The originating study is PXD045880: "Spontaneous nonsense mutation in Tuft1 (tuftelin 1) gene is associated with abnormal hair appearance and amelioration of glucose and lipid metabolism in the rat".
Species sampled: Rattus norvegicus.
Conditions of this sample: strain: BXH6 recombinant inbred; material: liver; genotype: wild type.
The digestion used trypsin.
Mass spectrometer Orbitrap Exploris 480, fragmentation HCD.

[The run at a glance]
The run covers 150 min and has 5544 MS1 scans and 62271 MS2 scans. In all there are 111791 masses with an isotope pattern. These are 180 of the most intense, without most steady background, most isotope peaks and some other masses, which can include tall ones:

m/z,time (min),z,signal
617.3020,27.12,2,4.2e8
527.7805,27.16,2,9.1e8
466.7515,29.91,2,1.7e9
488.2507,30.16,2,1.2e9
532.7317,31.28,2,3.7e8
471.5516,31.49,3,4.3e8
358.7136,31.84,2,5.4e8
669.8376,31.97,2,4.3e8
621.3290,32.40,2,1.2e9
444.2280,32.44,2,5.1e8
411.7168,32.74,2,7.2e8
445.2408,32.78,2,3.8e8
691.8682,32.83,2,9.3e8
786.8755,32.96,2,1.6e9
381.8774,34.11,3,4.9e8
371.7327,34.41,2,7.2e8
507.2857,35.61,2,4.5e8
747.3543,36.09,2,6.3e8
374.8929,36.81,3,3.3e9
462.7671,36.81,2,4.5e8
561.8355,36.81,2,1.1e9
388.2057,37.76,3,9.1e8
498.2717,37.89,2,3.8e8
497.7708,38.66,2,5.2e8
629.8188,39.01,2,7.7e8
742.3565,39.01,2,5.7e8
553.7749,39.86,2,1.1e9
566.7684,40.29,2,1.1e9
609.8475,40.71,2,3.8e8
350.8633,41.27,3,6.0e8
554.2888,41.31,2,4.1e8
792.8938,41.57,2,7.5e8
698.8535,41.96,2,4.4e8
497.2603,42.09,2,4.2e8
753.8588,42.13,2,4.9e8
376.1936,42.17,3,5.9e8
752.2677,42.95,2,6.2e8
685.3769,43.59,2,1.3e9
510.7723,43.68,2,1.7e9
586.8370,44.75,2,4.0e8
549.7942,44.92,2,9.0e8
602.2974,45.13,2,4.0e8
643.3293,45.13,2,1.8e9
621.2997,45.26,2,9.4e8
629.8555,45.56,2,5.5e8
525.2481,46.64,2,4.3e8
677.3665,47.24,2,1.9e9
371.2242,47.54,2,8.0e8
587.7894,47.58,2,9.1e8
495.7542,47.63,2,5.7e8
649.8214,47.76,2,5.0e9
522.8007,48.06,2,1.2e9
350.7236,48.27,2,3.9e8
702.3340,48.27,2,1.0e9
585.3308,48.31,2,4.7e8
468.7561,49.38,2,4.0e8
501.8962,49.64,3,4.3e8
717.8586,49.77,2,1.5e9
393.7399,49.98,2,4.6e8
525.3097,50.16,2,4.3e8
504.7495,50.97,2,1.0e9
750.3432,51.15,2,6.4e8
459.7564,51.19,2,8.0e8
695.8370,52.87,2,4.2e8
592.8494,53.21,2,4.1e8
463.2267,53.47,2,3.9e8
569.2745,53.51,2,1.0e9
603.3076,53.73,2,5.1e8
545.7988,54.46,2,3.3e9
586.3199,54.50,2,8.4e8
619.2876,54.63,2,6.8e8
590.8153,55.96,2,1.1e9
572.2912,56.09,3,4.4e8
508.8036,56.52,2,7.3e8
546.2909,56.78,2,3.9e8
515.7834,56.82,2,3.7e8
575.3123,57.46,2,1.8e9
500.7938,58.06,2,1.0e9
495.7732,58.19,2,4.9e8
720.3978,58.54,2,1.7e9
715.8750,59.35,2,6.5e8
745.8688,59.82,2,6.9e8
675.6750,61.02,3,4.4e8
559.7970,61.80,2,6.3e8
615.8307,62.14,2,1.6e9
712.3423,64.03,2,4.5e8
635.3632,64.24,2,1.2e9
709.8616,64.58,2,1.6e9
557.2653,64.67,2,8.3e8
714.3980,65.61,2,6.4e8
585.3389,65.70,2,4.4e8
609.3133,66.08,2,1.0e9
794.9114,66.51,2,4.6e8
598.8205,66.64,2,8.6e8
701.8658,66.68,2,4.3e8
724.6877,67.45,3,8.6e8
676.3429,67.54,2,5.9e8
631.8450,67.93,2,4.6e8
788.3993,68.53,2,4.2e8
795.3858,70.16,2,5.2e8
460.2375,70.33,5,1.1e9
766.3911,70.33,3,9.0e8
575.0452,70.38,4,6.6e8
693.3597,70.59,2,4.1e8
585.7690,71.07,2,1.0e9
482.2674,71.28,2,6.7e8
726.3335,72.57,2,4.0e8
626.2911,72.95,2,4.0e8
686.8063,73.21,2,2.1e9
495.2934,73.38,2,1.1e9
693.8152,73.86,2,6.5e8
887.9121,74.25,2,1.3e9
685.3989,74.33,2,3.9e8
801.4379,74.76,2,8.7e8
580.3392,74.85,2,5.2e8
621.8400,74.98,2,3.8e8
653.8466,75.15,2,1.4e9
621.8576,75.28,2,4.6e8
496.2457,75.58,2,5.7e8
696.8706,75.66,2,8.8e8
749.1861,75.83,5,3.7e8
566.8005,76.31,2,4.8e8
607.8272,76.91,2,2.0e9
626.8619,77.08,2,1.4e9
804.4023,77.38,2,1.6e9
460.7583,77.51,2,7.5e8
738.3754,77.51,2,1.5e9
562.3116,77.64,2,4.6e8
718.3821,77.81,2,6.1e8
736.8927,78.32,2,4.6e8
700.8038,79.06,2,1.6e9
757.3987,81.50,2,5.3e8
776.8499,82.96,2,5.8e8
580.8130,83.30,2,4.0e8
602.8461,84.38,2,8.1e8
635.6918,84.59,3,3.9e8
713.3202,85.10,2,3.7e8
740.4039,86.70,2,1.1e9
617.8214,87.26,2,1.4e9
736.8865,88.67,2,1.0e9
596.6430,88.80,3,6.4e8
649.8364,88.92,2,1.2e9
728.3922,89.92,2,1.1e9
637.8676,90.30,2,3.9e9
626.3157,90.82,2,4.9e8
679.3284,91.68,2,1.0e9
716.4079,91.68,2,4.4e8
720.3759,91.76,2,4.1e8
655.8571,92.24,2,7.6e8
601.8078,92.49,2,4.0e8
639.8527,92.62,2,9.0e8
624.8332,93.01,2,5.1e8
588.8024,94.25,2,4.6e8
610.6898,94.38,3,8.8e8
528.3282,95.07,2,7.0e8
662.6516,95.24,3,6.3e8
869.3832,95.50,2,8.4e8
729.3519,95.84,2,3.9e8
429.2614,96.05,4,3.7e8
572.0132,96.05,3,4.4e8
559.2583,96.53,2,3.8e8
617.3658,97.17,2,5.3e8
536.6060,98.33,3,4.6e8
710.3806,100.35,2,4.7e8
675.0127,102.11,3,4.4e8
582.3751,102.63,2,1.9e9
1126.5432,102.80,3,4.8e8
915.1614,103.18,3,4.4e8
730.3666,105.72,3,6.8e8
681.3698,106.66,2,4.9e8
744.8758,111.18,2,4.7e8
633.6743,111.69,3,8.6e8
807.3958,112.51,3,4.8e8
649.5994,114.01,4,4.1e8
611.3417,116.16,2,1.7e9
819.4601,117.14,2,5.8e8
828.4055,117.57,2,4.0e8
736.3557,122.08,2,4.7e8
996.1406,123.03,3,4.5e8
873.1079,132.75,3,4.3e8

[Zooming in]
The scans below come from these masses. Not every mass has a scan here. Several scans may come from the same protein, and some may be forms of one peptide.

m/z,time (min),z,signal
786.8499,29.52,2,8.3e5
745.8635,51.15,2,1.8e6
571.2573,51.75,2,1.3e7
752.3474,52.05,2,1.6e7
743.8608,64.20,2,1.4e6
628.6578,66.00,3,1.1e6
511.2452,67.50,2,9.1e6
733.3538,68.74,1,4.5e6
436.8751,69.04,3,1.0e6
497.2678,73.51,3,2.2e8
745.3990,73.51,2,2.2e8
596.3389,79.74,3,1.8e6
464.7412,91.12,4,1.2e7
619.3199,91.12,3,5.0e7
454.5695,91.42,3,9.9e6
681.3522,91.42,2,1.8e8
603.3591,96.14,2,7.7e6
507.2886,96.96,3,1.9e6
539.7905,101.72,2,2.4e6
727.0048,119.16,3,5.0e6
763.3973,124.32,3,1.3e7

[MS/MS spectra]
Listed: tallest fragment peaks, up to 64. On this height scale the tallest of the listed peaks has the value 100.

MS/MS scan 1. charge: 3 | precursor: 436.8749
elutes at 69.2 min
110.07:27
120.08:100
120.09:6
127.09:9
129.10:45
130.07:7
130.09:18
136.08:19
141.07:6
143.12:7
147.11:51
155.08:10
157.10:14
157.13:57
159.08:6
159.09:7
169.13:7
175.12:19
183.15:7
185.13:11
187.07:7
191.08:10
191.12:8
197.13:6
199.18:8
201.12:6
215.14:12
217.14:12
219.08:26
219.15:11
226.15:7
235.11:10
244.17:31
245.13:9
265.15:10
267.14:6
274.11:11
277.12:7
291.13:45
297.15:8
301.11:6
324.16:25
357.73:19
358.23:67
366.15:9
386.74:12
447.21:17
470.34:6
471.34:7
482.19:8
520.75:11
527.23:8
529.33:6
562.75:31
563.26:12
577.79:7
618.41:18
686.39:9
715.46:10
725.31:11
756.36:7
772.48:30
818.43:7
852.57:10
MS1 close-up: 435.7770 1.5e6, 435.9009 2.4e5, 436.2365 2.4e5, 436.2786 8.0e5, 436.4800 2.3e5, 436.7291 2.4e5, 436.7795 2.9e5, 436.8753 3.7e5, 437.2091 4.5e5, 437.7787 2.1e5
What it could be:
* AIADNVKDWC(+45.99)K, almost certain
Source protein: Triosephosphate isomerase (Tpi1, P48500)
Labelled peaks: 157.13 (a2) | 147.11 (y1) | 129.10 (y1-18) | 562.75 (y9(2+)) | 130.09 (y1-17) | 185.13 (b2) | 725.31 (y5) | 482.19 (y3) | 527.23 (y8(2+)) | 159.09 (W immonium)

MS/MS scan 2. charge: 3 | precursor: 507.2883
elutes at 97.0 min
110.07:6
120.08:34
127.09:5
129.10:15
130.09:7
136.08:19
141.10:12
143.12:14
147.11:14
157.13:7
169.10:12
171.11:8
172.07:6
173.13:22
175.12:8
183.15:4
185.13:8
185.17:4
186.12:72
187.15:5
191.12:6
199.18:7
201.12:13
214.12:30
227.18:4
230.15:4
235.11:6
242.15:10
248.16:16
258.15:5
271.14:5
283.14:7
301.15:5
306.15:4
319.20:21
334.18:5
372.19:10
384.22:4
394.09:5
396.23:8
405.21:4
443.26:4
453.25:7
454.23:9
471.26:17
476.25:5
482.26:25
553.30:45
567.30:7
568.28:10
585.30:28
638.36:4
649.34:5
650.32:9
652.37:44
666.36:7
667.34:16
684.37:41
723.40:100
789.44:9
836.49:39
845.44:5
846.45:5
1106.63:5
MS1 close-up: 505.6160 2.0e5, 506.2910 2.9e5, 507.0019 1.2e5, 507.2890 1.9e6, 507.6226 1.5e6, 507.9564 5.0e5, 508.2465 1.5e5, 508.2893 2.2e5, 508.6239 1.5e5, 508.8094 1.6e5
What it could be:
* NVSLGNVLAVAYATK, almost certain
Source protein: Dipeptidyl peptidase 3 (Dpp3, O55096)
Labelled peaks: 723.40 (y7) | 186.12 (a2) | 553.30 (y5) | 652.37 (y6) | 684.37 (b7) | 836.49 (y8) | 214.12 (b2) | 585.30 (b6) | 482.26 (y4) | 173.13 (int(SL-28)) | 319.20 (y3) | 136.08 (Y immonium) | 471.26 (b5) | 667.34 (b7-17) | 248.16 (y2) | 129.10 (y1-18) | 147.11 (y1) | 143.12 (int(LG-28)) | 201.12 (int(SL)) | 568.28 (b6-17) | 372.19 (int(SLGN)) | 242.15 (int(AVA)) | 454.23 (b5-17) | 396.23 (b4-18) | 185.13 (int(LA)) | 171.11 (int(LG)) | 453.25 (b5-18) | 283.14 (b3-18) | 157.13 (int(LA-28)) | 666.36 (b7-18) | 130.09 (y1-17) | 235.11 (int(AY)) | 172.07 (int(GN)) | 271.14 (int(GNV)) | 1106.63 (y11) | 301.15 (b3) | 258.15 (int(SLG)) | 334.18 (int(VAY)) | 405.21 (int(AVAY)) | 384.22 (int(LGNV)) | 306.15 (int(AYA)) | 230.15 (y2-18) | 443.26 (a5)

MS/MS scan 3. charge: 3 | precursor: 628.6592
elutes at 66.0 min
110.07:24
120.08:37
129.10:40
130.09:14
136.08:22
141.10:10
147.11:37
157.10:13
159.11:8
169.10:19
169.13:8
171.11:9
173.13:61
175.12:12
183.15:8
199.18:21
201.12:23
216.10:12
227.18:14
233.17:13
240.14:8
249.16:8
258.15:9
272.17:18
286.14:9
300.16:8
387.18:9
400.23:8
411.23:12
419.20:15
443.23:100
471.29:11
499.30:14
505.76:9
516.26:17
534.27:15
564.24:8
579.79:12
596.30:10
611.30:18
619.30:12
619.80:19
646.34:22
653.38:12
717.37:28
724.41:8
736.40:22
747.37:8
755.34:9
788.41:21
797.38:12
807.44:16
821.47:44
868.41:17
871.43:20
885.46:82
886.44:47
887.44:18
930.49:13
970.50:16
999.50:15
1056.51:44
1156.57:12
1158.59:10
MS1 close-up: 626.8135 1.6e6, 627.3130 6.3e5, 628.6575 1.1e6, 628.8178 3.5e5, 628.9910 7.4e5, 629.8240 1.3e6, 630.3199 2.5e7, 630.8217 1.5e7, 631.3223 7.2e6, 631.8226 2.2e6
What it could be:
* ILEDQESALPAAM(+15.99)VQPR, almost certain
Source protein: 6-phosphogluconolactonase (Pgls, P85971)
Labelled peaks: 443.23 (y8(2+)) | 885.46 (y8) | 821.47 (y8-64) | 717.37 (y6) | 646.34 (y5) | 199.18 (a2) | 788.41 (y7) | 272.17 (y2) | 868.41 (b8-18) | 999.50 (b9) | 227.18 (b2) | 499.30 (y4) | 797.38 (b7-18) | 411.23 (y8-64(2+)) | 175.12 (y1) | 240.14 (int(PAA)) | 724.41 (y7-64) | 400.23 (y3)

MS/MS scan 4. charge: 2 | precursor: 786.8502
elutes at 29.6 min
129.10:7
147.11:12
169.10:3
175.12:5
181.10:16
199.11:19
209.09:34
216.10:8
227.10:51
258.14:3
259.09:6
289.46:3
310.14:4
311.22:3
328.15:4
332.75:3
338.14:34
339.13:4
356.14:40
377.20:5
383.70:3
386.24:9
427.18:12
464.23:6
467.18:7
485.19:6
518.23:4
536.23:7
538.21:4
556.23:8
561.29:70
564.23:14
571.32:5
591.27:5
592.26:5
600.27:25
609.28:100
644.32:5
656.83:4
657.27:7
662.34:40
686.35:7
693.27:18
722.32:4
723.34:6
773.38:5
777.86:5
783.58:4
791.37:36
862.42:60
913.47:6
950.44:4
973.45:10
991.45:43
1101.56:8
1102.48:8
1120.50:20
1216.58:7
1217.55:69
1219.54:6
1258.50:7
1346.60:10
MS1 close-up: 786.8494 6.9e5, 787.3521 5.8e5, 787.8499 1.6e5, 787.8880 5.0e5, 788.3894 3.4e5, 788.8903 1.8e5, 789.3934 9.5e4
What it could be:
* EPEPEEAETPSTEK, almost certain
Source protein: m7GpppX diphosphatase (Dcps, A0A8J8XPQ6)
Labelled peaks: 609.28 (y11(2+)) | 561.29 (y5) | 1217.55 (y11) | 862.42 (y8) | 227.10 (b2) | 991.45 (y9) | 356.14 (b3) | 662.34 (y6) | 791.37 (y7) | 209.09 (b2-18) | 338.14 (b3-18) | 600.27 (y11-18(2+)) | 1120.50 (y10) | 199.11 (a2) | 693.27 (b6-18) | 564.23 (b5-18) | 147.11 (y1) | 427.18 (int(PEEA)) | 973.45 (y9-18) | 1346.60 (y12) | 1102.48 (y10-18) | 556.23 (int(PEEAE)) | 129.10 (y1-18) | 657.27 (int(PEEAET)) | 259.09 (int(EE)) | 485.19 (int(EPEE)) | 464.23 (y4) | 377.20 (y3) | 644.32 (y6-18) | 773.38 (y7-18) | 722.32 (y13(2+)) | 328.15 (a3) | 258.14 (y2-18)

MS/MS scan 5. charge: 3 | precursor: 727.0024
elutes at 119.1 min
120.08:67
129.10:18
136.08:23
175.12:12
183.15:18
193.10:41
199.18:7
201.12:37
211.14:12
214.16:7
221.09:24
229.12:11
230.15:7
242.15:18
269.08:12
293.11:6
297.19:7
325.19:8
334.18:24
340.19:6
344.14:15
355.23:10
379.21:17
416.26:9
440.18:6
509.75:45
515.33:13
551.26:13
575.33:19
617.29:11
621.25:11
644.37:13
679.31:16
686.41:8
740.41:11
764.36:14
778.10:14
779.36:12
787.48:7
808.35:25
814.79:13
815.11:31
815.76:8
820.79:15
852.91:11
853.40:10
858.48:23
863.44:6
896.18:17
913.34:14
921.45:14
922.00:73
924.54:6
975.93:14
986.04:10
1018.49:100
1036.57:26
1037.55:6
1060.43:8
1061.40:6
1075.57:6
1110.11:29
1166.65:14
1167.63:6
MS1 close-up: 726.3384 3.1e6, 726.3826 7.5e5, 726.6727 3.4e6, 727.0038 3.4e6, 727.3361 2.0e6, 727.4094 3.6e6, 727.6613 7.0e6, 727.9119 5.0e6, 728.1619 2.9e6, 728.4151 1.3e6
What it could be:
* DIDMFSMC(+45.99)EHHLVPFVGR, highly likely
Source protein: GTP cyclohydrolase 1 (Gch1, P22288)
Labelled peaks: 120.08 (F immonium) | 201.12 (a2) | 575.33 (y5) | 344.14 (b3) | 975.93 (y16(2+)) | 175.12 (y1) | 779.36 (y13(2+)) | 229.12 (b2) | 787.48 (y7) | 924.54 (y8)

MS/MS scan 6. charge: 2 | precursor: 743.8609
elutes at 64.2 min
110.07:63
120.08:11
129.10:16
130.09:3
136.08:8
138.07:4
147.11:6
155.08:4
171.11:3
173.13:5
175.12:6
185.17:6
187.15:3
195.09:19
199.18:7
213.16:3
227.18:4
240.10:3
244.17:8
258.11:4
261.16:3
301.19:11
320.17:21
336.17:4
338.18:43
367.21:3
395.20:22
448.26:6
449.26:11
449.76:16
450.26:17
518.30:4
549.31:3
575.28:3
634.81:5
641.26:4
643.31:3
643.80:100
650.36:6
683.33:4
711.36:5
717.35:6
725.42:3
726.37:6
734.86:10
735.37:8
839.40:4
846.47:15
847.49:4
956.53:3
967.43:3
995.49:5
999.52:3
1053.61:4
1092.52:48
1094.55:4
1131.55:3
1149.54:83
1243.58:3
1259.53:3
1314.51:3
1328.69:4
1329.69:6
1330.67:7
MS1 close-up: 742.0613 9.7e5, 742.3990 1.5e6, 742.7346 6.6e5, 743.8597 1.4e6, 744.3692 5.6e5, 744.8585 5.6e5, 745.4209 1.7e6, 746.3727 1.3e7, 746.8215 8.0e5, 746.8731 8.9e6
What it could be:
* SLHGPC(+45.99)PVTTFGPK, almost certain
Source protein: NAD kinase (Nadk, A0A8I6AFT7)
Labelled peaks: 643.80 (y12(2+)) | 1149.54 (y11) | 110.07 (H immonium) | 1092.52 (y10) | 338.18 (b3) | 395.20 (b4) | 320.17 (b3-18) | 195.09 (int(HG)) | 129.10 (y1-18) | 846.47 (y8) | 120.08 (F immonium) | 301.19 (y3) | 734.86 (prec-18(2+)) | 244.17 (y2) | 448.26 (y4) | 650.36 (y6) | 147.11 (y1) | 634.81 (y12-18(2+)) | 995.49 (y9) | 173.13 (a2) | 641.26 (b6) | 155.08 (int(GP)) | 575.28 (y11(2+)) | 1243.58 (b12) | 367.21 (a4) | 549.31 (y5) | 1131.55 (y11-18) | 130.09 (y1-17)

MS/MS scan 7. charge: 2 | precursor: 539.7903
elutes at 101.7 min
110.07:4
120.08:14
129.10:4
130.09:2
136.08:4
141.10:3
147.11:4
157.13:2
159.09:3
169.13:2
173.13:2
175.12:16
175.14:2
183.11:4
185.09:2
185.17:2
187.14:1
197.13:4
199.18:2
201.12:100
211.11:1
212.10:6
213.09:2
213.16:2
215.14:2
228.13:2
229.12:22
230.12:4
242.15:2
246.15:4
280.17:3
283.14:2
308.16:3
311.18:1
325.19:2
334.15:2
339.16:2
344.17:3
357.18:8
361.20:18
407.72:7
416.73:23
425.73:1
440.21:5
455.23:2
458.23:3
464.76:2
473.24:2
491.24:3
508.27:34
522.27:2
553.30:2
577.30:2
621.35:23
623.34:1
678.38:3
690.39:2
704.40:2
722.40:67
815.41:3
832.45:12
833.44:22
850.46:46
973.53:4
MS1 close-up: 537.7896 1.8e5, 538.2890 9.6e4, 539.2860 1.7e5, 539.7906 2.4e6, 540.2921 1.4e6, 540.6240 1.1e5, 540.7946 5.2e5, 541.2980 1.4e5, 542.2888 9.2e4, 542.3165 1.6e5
What it could be:
* DLQTLFWR, almost certain
Source protein: N-acetylglutamate synthase (Nags, D4A904)
Labelled peaks: 201.12 (a2) | 722.40 (y5) | 850.46 (y6) | 508.27 (y3) | 621.35 (y4) | 416.73 (y6-18(2+)) | 833.44 (y6-17) | 229.12 (b2) | 361.20 (y2) | 175.12 (y1) | 120.08 (F immonium) | 832.45 (y6-18) | 357.18 (b3) | 212.10 (int(QT-18)) | 440.21 (b4-18) | 197.13 (int(TL-18)) | 230.12 (int(QT)) | 458.23 (b4) | 344.17 (y2-17) | 491.24 (y3-17) | 159.09 (W immonium) | 704.40 (y5-18) | 215.14 (int(TL)) | 553.30 (b5-18) | 339.16 (b3-18) | 242.15 (int(LQ)) | 311.18 (y4(2+)) | 187.14 (int(TL-28)) | 211.11 (b2-18) | 425.73 (y6(2+))

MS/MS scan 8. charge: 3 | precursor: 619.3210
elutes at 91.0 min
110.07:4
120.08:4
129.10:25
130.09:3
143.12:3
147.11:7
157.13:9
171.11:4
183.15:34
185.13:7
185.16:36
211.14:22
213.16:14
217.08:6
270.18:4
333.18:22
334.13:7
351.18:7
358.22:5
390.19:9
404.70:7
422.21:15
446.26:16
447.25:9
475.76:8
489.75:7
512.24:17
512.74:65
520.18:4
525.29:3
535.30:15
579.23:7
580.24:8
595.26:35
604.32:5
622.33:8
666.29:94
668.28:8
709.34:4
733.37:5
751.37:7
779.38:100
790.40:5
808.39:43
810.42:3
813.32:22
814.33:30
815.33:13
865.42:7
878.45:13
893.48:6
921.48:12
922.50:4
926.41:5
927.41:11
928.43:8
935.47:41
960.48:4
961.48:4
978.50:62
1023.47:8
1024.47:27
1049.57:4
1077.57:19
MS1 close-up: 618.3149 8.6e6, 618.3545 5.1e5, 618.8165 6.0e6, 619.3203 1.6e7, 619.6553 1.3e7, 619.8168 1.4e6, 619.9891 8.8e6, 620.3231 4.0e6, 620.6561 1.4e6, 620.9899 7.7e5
What it could be:
* VNHALSEGLGVIAC(+45.99)IGEK, almost certain
Source protein: Triosephosphate isomerase (Tpi1, P48500)
Labelled peaks: 779.38 (y7) | 666.29 (y6) | 978.50 (b10) | 808.39 (b8) | 935.47 (y9) | 185.16 (int(VI-28)) | 595.26 (y5) | 129.10 (y1-18) | 333.18 (y3) | 1077.57 (b11) | 446.26 (y4) | 535.30 (b5) | 422.21 (b4) | 213.16 (int(VI)) | 878.45 (y8) | 921.48 (b9) | 390.19 (y7(2+)) | 157.13 (int(AL-28)) | 622.33 (b6) | 185.13 (int(AL)) | 404.70 (b8(2+)) | 351.18 (b3) | 489.75 (b10(2+)) | 751.37 (b7) | 147.11 (y1) | 334.13 (int(IAC(+45.99))) | 893.48 (a9) | 217.08 (int(SE)) | 604.32 (b6-18) | 733.37 (b7-18) | 171.11 (int(GL)) | 110.07 (H immonium) | 270.18 (int(LGV)) | 961.48 (b10-18+i) | 1049.57 (a11) | 960.48 (b10-18) | 143.12 (int(GL-28)) | 130.09 (y1-17)

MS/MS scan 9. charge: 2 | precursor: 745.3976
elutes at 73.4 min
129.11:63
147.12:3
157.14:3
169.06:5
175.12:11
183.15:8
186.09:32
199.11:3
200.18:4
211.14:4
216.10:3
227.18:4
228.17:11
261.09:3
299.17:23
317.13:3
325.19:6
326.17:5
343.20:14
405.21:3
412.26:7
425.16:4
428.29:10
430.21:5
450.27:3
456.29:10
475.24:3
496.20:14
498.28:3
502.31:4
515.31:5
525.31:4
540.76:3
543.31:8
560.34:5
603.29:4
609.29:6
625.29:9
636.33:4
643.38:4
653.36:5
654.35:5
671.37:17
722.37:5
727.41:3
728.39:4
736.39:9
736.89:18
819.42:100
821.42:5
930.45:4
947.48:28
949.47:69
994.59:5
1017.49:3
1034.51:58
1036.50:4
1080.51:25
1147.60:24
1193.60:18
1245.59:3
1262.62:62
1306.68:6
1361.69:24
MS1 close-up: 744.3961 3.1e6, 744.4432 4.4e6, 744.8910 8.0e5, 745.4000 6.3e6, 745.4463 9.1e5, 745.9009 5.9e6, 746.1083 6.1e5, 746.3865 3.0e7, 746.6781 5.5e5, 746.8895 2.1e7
What it could be:
* KVDLSQPLIATC(+45.99)R, almost certain
Source protein: Thiosulfate sulfurtransferase (Tst, P24329)
Labelled peaks: 819.42 (y7) | 1262.62 (y11) | 1034.51 (y9) | 947.48 (y8) | 1147.60 (y10) | 1361.69 (y12) | 736.89 (prec-17(2+)) | 671.37 (b6) | 343.20 (b3) | 496.20 (y4) | 175.12 (y1) | 228.17 (b2) | 456.29 (b4) | 736.39 (prec-18(2+)) | 543.31 (b5) | 609.29 (y5) | 325.19 (b3-18) | 653.36 (b6-18) | 654.35 (b6-17) | 326.17 (b3-17) | 994.59 (b9) | 722.37 (y6) | 227.18 (int(LI)) | 930.45 (y8-17) | 211.14 (b2-17) | 425.16 (y3) | 525.31 (b5-18) | 200.18 (a2) | 1017.49 (y9-17) | 1245.59 (y11-17)
Probably co-isolated: GQILMPNIGYGSNK [z=2] - 186.09 (b2) | 299.17 (b3) | 405.21 (y4) | 949.47 (y9) | 1080.51 (y10) | 1193.60 (y11) | 1306.68 (y12)

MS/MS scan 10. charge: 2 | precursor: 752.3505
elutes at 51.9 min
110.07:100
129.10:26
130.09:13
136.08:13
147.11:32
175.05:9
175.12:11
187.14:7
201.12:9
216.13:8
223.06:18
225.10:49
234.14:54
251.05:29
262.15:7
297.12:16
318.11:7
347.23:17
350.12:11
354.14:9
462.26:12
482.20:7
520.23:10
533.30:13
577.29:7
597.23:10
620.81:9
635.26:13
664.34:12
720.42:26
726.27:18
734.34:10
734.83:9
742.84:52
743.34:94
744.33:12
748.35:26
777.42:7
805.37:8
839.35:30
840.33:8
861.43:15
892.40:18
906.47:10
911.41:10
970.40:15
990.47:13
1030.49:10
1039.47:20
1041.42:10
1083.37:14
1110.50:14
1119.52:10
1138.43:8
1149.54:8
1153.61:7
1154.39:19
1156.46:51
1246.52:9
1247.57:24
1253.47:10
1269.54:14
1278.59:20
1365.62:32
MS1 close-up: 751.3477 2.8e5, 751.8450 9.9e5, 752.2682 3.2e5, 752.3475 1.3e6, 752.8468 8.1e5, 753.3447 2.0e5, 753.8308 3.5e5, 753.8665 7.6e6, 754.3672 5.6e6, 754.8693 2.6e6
What it could be:
* QQGAEELLDEESR, almost certain
Source protein: Coiled-coil domain-containing protein 93 (Ccdc93, Q5BJT7)
Labelled peaks: 743.34 (prec-18(2+)) | 748.35 (y6) | 1247.57 (y11) | 297.12 (b3-17) | 861.43 (y7) | 990.47 (y8) | 635.26 (y5) | 175.12 (y1) | 1119.52 (y9) | 520.23 (y4)
Probably co-isolated: HSEQDELMADISK [z=2] - 147.11 (y1) | 225.10 (b2) | 234.14 (y2) | 347.23 (y3) | 354.14 (b3) | 462.26 (y4) | 482.20 (b4) | 597.23 (b5) | 664.34 (y6) | 726.27 (b6) | 777.42 (y7) | 839.35 (b7) | 906.47 (y8) | 970.40 (b8) | 1156.46 (b10) | 1269.54 (b11) | 1278.59 (y11) | 1365.62 (y12)

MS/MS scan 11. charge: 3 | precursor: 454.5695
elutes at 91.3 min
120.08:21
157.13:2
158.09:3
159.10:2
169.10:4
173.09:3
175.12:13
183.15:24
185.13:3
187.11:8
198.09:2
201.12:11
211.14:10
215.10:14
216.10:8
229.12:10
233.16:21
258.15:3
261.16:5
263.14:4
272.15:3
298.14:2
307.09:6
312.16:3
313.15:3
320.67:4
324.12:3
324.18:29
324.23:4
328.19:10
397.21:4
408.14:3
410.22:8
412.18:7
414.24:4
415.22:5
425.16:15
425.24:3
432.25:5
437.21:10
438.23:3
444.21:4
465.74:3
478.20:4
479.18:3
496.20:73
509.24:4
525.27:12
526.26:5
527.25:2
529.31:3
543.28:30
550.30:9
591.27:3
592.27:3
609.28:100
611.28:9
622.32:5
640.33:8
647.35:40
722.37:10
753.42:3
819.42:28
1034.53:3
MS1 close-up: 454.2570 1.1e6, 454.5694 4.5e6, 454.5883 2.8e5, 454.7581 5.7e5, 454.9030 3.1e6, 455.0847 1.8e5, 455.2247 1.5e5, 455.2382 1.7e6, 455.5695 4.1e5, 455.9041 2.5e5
Relative to scan 9, the neutral mass is about 128.09 Da lighter. The peaks in common include scan 9's y1, y3, y4, y5, y6 and y7. Shifted by that mass: scan 9's b3 to 215.10 (b2 here), b4 to 328.19 (b3 here), b5 to 415.22 (b4 here), b6 to 543.28 (b5 here).
What it could be:
* VDLSQPLIATC(+45.99)R, almost certain
Source protein: Thiosulfate sulfurtransferase (Tst, P24329)
Labelled peaks: 609.28 (y5) | 496.20 (y4) | 543.28 (b5) | 819.42 (y7) | 183.15 (int(PL-28)) | 425.16 (y3) | 215.10 (b2) | 175.12 (y1) | 525.27 (b5-18) | 201.12 (int(LS)) | 211.14 (int(PL)) | 722.37 (y6) | 328.19 (b3) | 229.12 (int(DL)) | 640.33 (b6) | 410.22 (y7(2+)) | 187.11 (a2) | 216.10 (int(SQ)) | 307.09 (y2-17) | 622.32 (b6-18) | 415.22 (b4) | 478.20 (y4-18) | 324.23 (int(PLI)) | 444.21 (int(DLSQ)) | 397.21 (b4-18) | 509.24 (y9-17(2+)) | 753.42 (b7) | 324.12 (y2) | 591.27 (y5-18) | 158.09 (y1-17) | 185.13 (int(IA)) | 479.18 (y4-17) | 408.14 (y3-17) | 173.09 (int(AT)) | 198.09 (int(SQ-18)) | 157.13 (int(IA-28))

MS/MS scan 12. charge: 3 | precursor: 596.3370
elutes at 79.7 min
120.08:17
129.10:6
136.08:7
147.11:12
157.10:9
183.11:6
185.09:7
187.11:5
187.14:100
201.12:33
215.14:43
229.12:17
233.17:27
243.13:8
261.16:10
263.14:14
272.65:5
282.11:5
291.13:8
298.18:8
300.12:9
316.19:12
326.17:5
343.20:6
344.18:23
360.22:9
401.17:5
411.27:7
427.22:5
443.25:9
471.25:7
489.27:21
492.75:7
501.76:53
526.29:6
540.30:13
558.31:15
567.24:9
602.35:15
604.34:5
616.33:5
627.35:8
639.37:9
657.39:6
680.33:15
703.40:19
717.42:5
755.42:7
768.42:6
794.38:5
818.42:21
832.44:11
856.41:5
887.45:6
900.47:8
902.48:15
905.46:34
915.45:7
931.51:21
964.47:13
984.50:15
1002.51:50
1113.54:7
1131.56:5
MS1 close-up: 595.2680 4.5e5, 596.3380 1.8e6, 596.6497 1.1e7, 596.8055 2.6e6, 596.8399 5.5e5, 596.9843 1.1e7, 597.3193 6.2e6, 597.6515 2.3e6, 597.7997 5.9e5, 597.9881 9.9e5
What it could be:
* TITLKVEPSDTIENVK, almost certain
Source protein: a variant or close relative of Ubiquitin-ribosomal protein eS31 fusion protein (Rps27a, P62982)
Labelled peaks: 187.14 (a2) | 501.76 (y9(2+)) | 1002.51 (y9) | 215.14 (b2) | 905.46 (y8) | 201.12 (int(VE-28)) | 344.18 (int(TIE)) | 489.27 (y4) | 818.42 (y7) | 703.40 (y6) | 229.12 (int(VE)) | 984.50 (y9-18) | 602.35 (y5) | 316.19 (b3) | 147.11 (y1) | 360.22 (y3) | 157.10 (int(PS-28)) | 300.12 (int(PSD)) | 298.18 (b3-18) | 243.13 (int(IE)) | 185.09 (int(PS)) | 471.25 (y4-18) | 492.75 (y9-18(2+)) | 1113.54 (y10-18) | 129.10 (y1-18) | 887.45 (y8-18) | 401.17 (int(PSDT)) | 282.11 (int(PSD-18)) | 1131.56 (y10)

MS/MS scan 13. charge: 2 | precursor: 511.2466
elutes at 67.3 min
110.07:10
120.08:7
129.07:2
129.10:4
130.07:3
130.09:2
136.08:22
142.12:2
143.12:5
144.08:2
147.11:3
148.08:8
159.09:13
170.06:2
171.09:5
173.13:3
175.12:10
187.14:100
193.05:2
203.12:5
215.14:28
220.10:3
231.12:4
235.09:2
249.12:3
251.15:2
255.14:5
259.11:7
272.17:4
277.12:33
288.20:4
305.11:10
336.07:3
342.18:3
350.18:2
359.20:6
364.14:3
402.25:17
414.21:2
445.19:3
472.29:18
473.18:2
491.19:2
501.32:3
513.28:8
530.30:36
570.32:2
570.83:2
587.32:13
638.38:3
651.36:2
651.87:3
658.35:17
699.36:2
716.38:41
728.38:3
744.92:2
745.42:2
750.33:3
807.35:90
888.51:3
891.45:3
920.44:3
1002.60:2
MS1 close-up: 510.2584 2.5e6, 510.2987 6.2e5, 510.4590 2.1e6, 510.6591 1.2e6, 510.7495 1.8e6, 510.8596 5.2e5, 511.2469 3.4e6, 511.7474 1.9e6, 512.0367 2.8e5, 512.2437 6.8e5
What it could be:
* TLC(+45.99)ADLSPR, almost certain
Source protein: Xaa-Pro aminopeptidase 1 (Xpnpep1, O54975)
Labelled peaks: 187.14 (a2) | 807.35 (y7) | 215.14 (b2) | 472.29 (y4) | 658.35 (y6) | 587.32 (y5) | 175.12 (y1) | 359.20 (y3) | 255.14 (y2-17) | 272.17 (y2) | 364.14 (b3) | 342.18 (y3-17) | 920.44 (y8) | 336.07 (int(C(+45.99)AD))

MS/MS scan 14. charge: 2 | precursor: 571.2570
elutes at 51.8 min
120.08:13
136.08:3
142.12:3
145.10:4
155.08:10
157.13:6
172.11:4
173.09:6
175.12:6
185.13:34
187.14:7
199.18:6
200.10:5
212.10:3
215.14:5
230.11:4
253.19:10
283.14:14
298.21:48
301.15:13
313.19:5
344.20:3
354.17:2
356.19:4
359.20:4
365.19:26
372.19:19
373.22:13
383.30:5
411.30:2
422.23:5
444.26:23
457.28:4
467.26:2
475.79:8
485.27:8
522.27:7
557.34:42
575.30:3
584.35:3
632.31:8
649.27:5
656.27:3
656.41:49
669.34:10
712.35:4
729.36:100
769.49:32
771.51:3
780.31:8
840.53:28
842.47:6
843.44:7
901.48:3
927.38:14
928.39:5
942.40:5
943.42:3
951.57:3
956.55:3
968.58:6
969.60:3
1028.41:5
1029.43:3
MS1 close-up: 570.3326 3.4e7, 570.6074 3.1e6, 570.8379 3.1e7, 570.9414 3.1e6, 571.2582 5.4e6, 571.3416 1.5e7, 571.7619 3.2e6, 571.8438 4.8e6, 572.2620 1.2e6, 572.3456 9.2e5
What it could be:
* LTFMEEEDK, highly likely
Source protein: Dipeptidyl peptidase 3 (Dpp3, O55096)
Labelled peaks: 927.38 (y7) | 120.08 (F immonium) | 780.31 (y6) | 187.14 (a2) | 215.14 (b2) | 649.27 (y5) | 1028.41 (y8) | 344.20 (b3-18)
Probably co-isolated: ATQALVLAPTR [z=2] - 173.09 (b2) | 175.12 (y1) | 301.15 (b3) | 372.19 (b4) | 373.22 (y3) | 444.26 (y4) | 485.27 (b5) | 557.34 (y5) | 584.35 (b6) | 656.41 (y6) | 769.49 (y7) | 840.53 (y8)

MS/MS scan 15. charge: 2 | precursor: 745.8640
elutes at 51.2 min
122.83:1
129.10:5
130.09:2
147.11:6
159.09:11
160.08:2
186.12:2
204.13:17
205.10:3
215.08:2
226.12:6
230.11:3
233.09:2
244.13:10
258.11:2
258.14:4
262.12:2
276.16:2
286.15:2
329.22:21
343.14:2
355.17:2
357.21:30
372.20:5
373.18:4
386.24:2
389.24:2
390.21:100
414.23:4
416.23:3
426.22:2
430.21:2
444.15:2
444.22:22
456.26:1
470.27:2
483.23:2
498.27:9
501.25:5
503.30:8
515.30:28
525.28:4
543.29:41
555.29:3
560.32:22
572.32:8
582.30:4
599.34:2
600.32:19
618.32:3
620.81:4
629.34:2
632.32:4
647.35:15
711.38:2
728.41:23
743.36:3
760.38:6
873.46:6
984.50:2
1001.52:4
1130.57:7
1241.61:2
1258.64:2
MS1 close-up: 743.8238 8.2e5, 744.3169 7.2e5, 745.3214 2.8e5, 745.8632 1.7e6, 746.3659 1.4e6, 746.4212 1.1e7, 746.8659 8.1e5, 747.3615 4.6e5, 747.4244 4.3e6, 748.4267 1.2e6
What it could be:
* MTQEQLQNELEK, highly likely
Source protein: ELKS/RAB6-interacting/CAST family member 1 (Erc1, A0A8I6GKZ4)
Labelled peaks: 1130.57 (y9) | 147.11 (y1) | 760.38 (y6) | 873.46 (y7) | 501.25 (y4-17) | 129.10 (y1-18) | 632.32 (y5) | 1001.52 (y8) | 258.14 (y2-18) | 620.81 (y10-18(2+)) | 205.10 (a2) | 743.36 (y6-17) | 233.09 (b2) | 984.50 (y8-17) | 130.09 (y1-17) | 1241.61 (y10-17) | 1258.64 (y10) | 276.16 (y2) | 343.14 (b3-18) | 389.24 (y3) | 215.08 (b2-18)

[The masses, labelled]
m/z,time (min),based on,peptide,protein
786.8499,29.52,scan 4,EPEPEEAETPSTEK,Dcps
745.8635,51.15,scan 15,MTQEQLQNELEK,Erc1
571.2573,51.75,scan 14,LTFMEEEDK,Dpp3
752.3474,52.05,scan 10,QQGAEELLDEESR,Ccdc93
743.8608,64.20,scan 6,SLHGPC(+45.99)PVTTFGPK,Nadk
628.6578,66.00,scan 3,ILEDQESALPAAM(+15.99)VQPR,Pgls
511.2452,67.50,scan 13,TLC(+45.99)ADLSPR,Xpnpep1
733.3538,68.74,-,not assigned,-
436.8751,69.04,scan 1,AIADNVKDWC(+45.99)K,Tpi1
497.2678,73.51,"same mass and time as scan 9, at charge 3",KVDLSQPLIATC(+45.99)R,Tst
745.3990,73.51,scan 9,KVDLSQPLIATC(+45.99)R,Tst
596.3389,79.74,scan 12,TITLKVEPSDTIENVK,a variant or close relative of Rps27a
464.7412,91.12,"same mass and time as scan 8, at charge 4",VNHALSEGLGVIAC(+45.99)IGEK,Tpi1
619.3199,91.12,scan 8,VNHALSEGLGVIAC(+45.99)IGEK,Tpi1
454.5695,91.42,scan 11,VDLSQPLIATC(+45.99)R,Tst
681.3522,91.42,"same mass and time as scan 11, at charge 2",VDLSQPLIATC(+45.99)R,Tst
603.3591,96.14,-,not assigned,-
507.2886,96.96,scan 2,NVSLGNVLAVAYATK,Dpp3
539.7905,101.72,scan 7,DLQTLFWR,Nags
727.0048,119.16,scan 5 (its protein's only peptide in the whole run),DIDMFSMC(+45.99)EHHLVPFVGR,Gch1 (rests on one peptide)
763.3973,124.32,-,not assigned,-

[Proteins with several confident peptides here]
- Scans 1 and 8: 2 peptides of Triosephosphate isomerase (Tpi1, P48500). These scans cover residues 114-131 and 150-160 of its 249 residues.
- Scans 2 and 14: 2 peptides of Dipeptidyl peptidase 3 (Dpp3, O55096). These scans cover residues 406-420 and 424-432 of its 738 residues.
- Scans 9 and 11: 2 peptides of Thiosulfate sulfurtransferase (Tst, P24329). These scans cover residues 237-249 of its 297 residues.